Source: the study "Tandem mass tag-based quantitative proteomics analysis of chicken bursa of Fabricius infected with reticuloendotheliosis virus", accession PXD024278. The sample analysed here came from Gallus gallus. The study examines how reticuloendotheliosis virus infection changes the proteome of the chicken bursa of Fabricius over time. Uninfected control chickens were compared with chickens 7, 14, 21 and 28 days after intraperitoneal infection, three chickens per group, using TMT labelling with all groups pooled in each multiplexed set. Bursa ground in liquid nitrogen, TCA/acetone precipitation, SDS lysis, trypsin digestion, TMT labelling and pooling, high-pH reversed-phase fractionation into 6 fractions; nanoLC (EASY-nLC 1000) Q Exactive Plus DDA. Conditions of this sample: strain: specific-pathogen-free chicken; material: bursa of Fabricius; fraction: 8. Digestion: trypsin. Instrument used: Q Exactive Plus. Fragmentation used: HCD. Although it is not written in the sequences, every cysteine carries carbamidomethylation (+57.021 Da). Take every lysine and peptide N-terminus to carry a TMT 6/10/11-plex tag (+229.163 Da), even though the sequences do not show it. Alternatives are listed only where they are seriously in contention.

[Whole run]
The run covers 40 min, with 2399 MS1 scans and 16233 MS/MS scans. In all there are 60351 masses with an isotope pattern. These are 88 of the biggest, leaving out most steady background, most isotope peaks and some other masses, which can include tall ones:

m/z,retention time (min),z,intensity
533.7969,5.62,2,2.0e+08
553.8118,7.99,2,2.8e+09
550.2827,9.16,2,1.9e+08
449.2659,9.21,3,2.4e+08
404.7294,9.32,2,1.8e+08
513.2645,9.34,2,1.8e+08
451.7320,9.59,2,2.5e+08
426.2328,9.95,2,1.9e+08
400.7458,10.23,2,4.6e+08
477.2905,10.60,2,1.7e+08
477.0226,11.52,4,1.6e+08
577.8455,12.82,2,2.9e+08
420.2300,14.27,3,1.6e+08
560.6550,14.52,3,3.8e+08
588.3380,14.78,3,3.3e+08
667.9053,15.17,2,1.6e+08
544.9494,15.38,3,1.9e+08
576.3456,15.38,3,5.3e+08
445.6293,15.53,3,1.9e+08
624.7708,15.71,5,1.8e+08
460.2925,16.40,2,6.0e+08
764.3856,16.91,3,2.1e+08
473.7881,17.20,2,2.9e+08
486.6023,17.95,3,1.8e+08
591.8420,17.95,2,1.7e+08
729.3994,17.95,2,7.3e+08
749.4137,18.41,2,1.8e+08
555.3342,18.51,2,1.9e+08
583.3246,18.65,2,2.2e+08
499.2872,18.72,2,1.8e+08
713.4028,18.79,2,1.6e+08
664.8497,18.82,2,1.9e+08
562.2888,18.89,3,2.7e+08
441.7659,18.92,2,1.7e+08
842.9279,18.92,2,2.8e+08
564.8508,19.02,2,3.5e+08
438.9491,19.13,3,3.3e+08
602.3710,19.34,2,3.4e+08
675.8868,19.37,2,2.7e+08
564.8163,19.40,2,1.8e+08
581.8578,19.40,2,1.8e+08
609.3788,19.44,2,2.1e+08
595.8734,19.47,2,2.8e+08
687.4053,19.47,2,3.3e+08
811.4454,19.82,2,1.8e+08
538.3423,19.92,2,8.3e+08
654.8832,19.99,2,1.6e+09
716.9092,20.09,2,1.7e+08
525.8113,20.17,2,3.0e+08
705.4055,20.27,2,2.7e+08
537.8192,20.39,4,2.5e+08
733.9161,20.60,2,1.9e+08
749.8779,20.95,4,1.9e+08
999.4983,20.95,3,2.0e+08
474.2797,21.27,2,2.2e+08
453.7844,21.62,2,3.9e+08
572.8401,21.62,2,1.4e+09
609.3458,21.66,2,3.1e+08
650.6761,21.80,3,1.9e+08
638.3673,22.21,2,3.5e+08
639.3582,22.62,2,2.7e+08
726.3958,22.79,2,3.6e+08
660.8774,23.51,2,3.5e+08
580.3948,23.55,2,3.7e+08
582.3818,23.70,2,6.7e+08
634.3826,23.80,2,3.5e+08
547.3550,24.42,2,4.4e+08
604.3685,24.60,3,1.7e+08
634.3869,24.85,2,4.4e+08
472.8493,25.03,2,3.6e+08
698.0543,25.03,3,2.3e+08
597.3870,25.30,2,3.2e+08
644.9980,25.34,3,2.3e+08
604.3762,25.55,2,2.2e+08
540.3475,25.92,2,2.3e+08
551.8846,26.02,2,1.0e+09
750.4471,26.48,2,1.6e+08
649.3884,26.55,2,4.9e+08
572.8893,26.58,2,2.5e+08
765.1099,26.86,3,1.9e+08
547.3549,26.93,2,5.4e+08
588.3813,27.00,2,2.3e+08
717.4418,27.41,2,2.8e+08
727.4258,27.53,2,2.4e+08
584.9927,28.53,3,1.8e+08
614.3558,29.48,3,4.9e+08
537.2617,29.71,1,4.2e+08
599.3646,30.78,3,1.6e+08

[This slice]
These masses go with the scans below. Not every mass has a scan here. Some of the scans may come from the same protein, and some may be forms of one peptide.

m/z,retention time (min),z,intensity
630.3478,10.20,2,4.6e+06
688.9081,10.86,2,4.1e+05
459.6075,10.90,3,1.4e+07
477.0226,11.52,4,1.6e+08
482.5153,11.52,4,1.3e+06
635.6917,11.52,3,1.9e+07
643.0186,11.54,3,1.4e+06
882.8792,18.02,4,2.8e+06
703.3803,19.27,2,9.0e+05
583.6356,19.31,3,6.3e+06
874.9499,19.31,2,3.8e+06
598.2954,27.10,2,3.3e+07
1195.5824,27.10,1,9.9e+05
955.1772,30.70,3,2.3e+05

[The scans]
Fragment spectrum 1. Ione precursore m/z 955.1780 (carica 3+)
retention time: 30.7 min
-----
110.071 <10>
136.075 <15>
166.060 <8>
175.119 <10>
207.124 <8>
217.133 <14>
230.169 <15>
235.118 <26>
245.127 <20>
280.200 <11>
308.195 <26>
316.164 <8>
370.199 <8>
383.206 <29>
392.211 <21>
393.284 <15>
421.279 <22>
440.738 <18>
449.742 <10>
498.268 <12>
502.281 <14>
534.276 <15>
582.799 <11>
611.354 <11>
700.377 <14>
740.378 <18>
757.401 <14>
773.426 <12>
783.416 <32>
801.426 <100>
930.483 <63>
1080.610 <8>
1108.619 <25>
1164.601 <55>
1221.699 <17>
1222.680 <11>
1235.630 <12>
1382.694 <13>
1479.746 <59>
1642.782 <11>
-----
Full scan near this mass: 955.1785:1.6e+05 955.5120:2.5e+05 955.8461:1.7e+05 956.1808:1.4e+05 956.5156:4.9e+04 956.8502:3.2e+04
Plausible peptides: {"NTGPTTPPLIYPFAPHPEELSLSR": "high"}
From: Ig-like domain-containing protein (A0A8V0XLK0)
Ion assignments:
Imm-H	110.071
Imm-Y	136.075
y1+	175.119
PH-CO internal	207.124
intact tag	230.169
PH internal	235.118
y2-NH3+	245.127
PPL internal	308.195
PFA internal	316.164
PPLI internal	421.279
b3+	502.281
y9++	534.276
y10++	582.799
b5+	700.377
y13++	740.378
a6+	773.426
b6-H2O+	783.416
b6+	801.426
y8+	930.483
b9+	1108.619
y10+	1164.601
b10+	1221.699
y11+	1235.630
y12+	1382.694
y13+	1479.746

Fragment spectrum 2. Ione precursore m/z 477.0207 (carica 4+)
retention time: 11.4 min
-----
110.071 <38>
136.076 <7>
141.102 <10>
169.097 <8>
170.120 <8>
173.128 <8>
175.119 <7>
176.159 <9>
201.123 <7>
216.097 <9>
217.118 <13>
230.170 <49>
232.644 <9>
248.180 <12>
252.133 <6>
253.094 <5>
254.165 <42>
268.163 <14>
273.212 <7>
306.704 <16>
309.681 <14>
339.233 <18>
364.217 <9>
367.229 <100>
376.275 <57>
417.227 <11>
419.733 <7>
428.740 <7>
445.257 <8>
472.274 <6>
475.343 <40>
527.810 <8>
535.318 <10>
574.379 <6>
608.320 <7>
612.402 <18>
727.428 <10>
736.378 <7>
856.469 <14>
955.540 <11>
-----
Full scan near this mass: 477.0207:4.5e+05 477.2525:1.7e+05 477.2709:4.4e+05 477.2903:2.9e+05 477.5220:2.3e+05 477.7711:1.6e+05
Plausible peptides: {"HPATNTVVEDHVK": "high"}
From: Ig-like domain-containing protein (A0A8V0XLK0)
Ion assignments:
Imm-H	110.071
PA-CO internal	141.102
PA internal	169.097
TV-CO internal	173.128
TV internal	201.123
TN internal	216.097
intact tag	230.170
b2++	232.644
DH internal	253.094
b3++	268.163
y3++	306.704
b4-H2O++	309.681
a1+	339.233
y4++	364.217
b1+	367.229
y1+	376.275
b6-H2O++	417.227
y5-H2O++	419.733
y5++	428.740
y2+	475.343
y7++	527.810
b3+	535.318
y3+	612.402
y4+	727.428
y5+	856.469
y6+	955.540

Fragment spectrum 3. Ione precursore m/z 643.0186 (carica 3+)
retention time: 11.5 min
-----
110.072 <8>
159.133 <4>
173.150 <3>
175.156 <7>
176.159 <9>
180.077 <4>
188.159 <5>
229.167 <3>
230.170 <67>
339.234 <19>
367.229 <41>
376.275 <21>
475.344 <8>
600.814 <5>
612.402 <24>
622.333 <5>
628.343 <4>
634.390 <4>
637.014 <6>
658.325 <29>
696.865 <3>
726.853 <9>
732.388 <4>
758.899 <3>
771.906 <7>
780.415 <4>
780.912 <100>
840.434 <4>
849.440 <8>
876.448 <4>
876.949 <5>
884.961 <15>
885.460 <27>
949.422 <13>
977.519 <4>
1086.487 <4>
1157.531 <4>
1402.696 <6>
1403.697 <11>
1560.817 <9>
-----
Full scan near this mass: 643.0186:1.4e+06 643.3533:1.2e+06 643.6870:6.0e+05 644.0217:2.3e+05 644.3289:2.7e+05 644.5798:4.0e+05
Against scan 2, the neutral mass is about 21.98 Da heavier. Recurring here: scan 2's b1+, y1+, y2+ and y3+. Shifted by that mass: scan 2's y6+ to 977.519.
Plausible peptides: {"HPATNTVVEDHVK plus a sodium ion in place of a proton (+21.982 Da), site not determined": "fairly high"}
From: Ig-like domain-containing protein (A0A8V0XLK0)
Ion assignments:
Imm-H	110.072
intact tag	230.170
a1+	339.234
b1+	367.229
y1+	376.275
y2+	475.344
y3+	612.402
prec-H2O+++	637.014
b10++	658.325
y10++	696.865
b11++	726.853
y11++	732.388
y12-H2O++	771.906
y12++	780.912
y6+	977.519
y12+	1560.817

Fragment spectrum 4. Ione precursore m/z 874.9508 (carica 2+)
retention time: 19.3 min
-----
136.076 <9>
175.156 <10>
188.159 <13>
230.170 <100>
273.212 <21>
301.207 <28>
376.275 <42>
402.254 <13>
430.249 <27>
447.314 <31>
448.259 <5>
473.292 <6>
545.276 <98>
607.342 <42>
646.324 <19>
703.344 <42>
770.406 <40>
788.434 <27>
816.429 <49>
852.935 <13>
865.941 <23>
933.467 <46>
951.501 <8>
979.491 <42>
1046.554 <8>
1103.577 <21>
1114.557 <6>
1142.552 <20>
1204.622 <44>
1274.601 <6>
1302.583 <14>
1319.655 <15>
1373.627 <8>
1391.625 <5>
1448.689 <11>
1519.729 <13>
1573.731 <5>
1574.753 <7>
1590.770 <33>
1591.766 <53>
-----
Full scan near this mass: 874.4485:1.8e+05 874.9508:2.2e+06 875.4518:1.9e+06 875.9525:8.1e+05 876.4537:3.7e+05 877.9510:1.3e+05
Plausible peptides: {"AEDTGIYYCAK": "high"}
From: Ig-like domain-containing protein (A0A8V0XLK0)
Ion assignments:
Imm-Y	136.076
intact tag	230.170
a1+	273.212
b1+	301.207
y1+	376.275
a2+	402.254
b2+	430.249
y2+	447.314
b3+	545.276
y3+	607.342
b4+	646.324
b5+	703.344
y4+	770.406
a6+	788.434
b6+	816.429
prec-H2O++	865.941
y5+	933.467
a7+	951.501
b7+	979.491
y6+	1046.554
y7+	1103.577
a8+	1114.557
b8+	1142.552
y8+	1204.622
b9+	1302.583
y9+	1319.655
b10+	1373.627
y10+	1448.689

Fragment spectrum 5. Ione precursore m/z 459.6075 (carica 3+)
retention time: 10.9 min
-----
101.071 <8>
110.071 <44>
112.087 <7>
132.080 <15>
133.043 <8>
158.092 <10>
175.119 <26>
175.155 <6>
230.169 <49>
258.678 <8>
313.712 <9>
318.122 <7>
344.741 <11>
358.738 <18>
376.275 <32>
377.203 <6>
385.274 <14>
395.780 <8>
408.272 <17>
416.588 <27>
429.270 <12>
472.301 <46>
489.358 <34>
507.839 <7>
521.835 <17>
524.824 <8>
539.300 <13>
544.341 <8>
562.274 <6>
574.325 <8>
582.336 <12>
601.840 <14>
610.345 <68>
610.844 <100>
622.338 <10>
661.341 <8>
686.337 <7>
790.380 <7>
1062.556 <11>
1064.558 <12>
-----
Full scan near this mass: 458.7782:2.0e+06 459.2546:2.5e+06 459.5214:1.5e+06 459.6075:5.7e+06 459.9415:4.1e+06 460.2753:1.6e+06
Plausible peptides: {"KEVQVCR": "high"}
From: Ig-like domain-containing protein (A0A8V0XLK0)
Ion assignments:
Imm-Q	101.071
Imm-R-NH3	112.087
Imm-C(cam)	133.043
y1-NH3+	158.092
y1+	175.119
intact tag	230.169
y2-NH3+	318.122
b2++	358.738
b3++	408.272
b4++	472.301
b5++	521.835
y4+	562.274
y5+	661.341
y6+	790.380

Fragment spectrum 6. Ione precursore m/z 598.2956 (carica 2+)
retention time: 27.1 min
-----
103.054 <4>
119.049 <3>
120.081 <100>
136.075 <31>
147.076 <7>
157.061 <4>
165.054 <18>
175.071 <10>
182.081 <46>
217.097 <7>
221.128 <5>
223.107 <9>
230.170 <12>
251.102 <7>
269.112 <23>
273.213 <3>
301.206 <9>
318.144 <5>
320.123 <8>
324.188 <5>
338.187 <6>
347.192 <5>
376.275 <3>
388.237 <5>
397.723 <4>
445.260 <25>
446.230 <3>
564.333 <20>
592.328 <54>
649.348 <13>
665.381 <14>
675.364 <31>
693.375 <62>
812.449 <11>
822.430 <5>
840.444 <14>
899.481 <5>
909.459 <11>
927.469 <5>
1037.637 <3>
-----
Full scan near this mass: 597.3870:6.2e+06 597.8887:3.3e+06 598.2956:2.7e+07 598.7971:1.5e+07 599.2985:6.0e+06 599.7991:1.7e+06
Plausible peptides: {"ASGFTFSSY": "high"}
From: Ig-like domain-containing protein (A0A8V0XLK0)
Ion assignments:
Imm-F	120.081
Imm-Y	136.075
SS-CO internal	147.076
SS-H2O internal	157.061
SS internal	175.071
y1+	182.081
intact tag	230.170
y2-H2O+	251.102
y2+	269.112
a1+	273.213
b1+	301.206
b2+	388.237
b3+	445.260
a4+	564.333
b4+	592.328
a5+	665.381
b5-H2O+	675.364
b5+	693.375
a6+	812.449
b6-H2O+	822.430
b6+	840.444
a7+	899.481
b7-H2O+	909.459
b7+	927.469

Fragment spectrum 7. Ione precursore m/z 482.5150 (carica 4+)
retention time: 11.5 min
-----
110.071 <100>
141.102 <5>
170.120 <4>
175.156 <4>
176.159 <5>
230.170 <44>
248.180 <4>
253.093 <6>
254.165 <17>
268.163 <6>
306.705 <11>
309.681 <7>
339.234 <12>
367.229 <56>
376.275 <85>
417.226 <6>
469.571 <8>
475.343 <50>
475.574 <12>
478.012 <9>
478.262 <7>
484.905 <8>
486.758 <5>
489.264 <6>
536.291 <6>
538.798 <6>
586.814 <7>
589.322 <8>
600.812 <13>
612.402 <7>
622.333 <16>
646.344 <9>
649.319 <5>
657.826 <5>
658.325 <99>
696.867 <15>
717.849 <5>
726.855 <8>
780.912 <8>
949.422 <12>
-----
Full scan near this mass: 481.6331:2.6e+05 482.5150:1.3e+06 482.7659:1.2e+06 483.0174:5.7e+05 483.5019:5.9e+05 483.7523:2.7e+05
The same neutral mass as scan 3, at another charge and at about the same time. A modification may sit on another residue here, which would move the fragments between the two sites. Recurring here: that scan's b1+, b10++, b11++, y1+, y2+, y3+, y10++ and y12++.
Plausible peptides: {"HPATNTVVEDHVK with a sodium ion in place of a proton (+21.982 Da) (unlocalised)": "fairly high"}
From: Ig-like domain-containing protein (A0A8V0XLK0)
Ion assignments:
Imm-H	110.071
intact tag	230.170
DH internal	253.093
b3++	268.163
y3++	306.705
b4-H2O++	309.681
a1+	339.234
b1+	367.229
y1+	376.275
b6-H2O++	417.226
y2+	475.343
prec-H2O++++	478.012
prec-NH3++++	478.262
b11+++	484.905
y6++	489.264
y7++	538.798
y8++	589.322
b9++	600.812
y3+	612.402
y9++	646.344
b10-H2O++	649.319
b10++	658.325
y10++	696.867
b11-H2O++	717.849
b11++	726.855
y12++	780.912

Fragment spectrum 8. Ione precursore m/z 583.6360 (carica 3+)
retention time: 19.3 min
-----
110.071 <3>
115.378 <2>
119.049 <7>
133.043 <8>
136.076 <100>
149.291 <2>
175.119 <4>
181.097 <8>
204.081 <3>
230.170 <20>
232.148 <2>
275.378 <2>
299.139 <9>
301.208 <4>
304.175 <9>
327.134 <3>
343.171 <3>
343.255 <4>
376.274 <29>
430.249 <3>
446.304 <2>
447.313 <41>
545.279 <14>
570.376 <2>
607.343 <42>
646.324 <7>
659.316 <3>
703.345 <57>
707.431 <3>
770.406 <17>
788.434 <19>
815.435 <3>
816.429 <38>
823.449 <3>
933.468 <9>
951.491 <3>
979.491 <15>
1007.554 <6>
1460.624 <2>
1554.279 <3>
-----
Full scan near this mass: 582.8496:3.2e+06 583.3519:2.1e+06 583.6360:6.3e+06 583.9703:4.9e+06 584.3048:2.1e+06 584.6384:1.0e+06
Same neutral mass as scan 4, at another charge and at about the same time. The peaks in common include scan 4's b5+, b6+, b7+, y1+, y2+, y3+, y4+ and y5+.
Plausible peptides: {"AEDTGIYYCAK": "high"}
From: Ig-like domain-containing protein (A0A8V0XLK0)
Ion assignments:
Imm-C(cam)	133.043
Imm-Y	136.076
intact tag	230.170
YY-CO internal	299.139
b1+	301.208
y3++	304.175
YY internal	327.134
y1+	376.274
b2+	430.249
y2+	447.313
b3+	545.279
y3+	607.343
b4+	646.324
b5+	703.345
y4+	770.406
a6+	788.434
b6+	816.429
y5+	933.468
a7+	951.491
b7+	979.491

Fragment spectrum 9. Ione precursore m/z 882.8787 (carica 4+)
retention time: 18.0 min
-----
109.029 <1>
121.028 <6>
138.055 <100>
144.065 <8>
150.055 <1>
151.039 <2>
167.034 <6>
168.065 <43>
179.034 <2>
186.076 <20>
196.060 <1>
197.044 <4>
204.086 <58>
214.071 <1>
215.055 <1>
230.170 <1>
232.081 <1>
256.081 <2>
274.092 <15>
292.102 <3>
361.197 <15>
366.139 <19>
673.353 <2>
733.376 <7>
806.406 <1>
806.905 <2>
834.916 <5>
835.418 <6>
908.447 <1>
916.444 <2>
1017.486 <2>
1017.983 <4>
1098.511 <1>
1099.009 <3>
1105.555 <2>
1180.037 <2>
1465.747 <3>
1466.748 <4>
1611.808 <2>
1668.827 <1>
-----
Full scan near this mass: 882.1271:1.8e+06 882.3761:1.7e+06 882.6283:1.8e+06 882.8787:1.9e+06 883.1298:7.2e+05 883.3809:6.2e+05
Plausible peptides: unknown

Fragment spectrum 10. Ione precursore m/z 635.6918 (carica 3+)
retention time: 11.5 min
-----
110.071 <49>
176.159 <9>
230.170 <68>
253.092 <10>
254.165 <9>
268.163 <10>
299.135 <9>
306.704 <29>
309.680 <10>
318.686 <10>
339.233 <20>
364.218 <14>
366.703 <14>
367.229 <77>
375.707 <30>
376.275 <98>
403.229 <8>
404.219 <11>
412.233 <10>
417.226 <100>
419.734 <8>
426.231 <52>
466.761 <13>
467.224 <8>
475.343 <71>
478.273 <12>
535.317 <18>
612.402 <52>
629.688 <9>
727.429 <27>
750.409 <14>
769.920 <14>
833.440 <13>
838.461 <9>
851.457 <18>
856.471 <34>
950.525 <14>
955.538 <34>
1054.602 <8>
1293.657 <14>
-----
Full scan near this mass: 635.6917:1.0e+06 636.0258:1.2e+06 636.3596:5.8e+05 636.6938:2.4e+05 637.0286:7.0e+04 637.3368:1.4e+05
Same neutral mass as scan 2, at another charge and at about the same time. The peaks in common include scan 2's y1+, y2+, y3+, y3++, y4+, y4++, y5+ and y6+.
Plausible peptides: {"HPATNTVVEDHVK": "high"}
From: Ig-like domain-containing protein (A0A8V0XLK0)
Ion assignments:
Imm-H	110.071
intact tag	230.170
DH internal	253.092
b3++	268.163
y3++	306.704
b4-H2O++	309.680
b4++	318.686
a1+	339.233
y4++	364.218
b5-H2O++	366.703
b1+	367.229
b5++	375.707
y1+	376.275
b6-H2O++	417.226
y5-H2O++	419.734
b6++	426.231
b7-H2O++	466.761
y2+	475.343
y6++	478.273
b3+	535.317
y3+	612.402
prec-H2O+++	629.688
y4+	727.429
b5+	750.409
y12++	769.920
b6-H2O+	833.440
y5-H2O+	838.461
b6+	851.457
y5+	856.471
b7+	950.525
y6+	955.538
y7+	1054.602
b10+	1293.657

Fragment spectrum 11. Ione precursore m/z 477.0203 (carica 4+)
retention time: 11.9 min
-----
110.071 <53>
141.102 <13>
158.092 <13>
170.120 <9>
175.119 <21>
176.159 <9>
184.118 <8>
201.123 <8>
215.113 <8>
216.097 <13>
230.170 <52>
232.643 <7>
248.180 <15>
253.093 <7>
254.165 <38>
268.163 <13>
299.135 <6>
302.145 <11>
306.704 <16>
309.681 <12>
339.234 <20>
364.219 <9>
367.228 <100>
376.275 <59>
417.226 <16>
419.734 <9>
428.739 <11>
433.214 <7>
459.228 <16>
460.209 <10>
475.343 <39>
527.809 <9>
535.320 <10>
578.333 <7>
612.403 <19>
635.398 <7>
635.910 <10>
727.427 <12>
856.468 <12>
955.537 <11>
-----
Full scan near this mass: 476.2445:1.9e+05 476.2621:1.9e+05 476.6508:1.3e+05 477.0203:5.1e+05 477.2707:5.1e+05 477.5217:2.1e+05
The same neutral mass as scan 10, in a different charge state and at about the same time. Shared peaks include scan 10's y1+, y2+, y3+, y3++, y4+, y4++, y5+ and y6+.
Plausible peptides: {"HPATNTVVEDHVK": "high"}
From: Ig-like domain-containing protein (A0A8V0XLK0)
Ion assignments:
Imm-H	110.071
b1++	184.118
TV internal	201.123
TN internal	216.097
intact tag	230.170
b2++	232.643
DH internal	253.093
b3++	268.163
y3++	306.704
b4-H2O++	309.681
a1+	339.234
y4++	364.219
b1+	367.228
y1+	376.275
b6-H2O++	417.226
y5-H2O++	419.734
y5++	428.739
y2+	475.343
y7++	527.809
b3+	535.320
y8++	578.333
y3+	612.403
y4+	727.427
y5+	856.468
y6+	955.537

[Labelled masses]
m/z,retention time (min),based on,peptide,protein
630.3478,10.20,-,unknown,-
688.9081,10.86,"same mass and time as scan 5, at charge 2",KEVQVCR,Ig-like domain-containing protein (A0A8V0XLK0)
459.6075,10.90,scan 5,KEVQVCR,Ig-like domain-containing protein (A0A8V0XLK0)
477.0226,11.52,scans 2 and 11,HPATNTVVEDHVK,Ig-like domain-containing protein (A0A8V0XLK0)
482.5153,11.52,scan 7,"HPATNTVVEDHVK, carrying a sodium ion in place of a proton (+21.982 Da) at an undetermined site",Ig-like domain-containing protein (A0A8V0XLK0)
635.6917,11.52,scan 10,HPATNTVVEDHVK,Ig-like domain-containing protein (A0A8V0XLK0)
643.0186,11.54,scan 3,"HPATNTVVEDHVK and a sodium ion in place of a proton (+21.982 Da), position not fixed by the fragments",Ig-like domain-containing protein (A0A8V0XLK0)
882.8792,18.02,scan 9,unknown,-
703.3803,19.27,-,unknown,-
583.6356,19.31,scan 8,AEDTGIYYCAK,Ig-like domain-containing protein (A0A8V0XLK0)
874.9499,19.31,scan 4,AEDTGIYYCAK,Ig-like domain-containing protein (A0A8V0XLK0)
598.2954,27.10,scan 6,ASGFTFSSY,Ig-like domain-containing protein (A0A8V0XLK0)
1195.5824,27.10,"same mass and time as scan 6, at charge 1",ASGFTFSSY,Ig-like domain-containing protein (A0A8V0XLK0)
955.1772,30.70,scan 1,NTGPTTPPLIYPFAPHPEELSLSR,Ig-like domain-containing protein (A0A8V0XLK0)

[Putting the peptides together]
- Scans 1, 2, 3, 4, 5, 6, 7, 8, 10 and 11: 5 peptides of Ig-like domain-containing protein (A0A8V0XLK0). These scans cover residues 43-51, 107-117, 227-233, 326-338 and 449-472 of its 568 residues.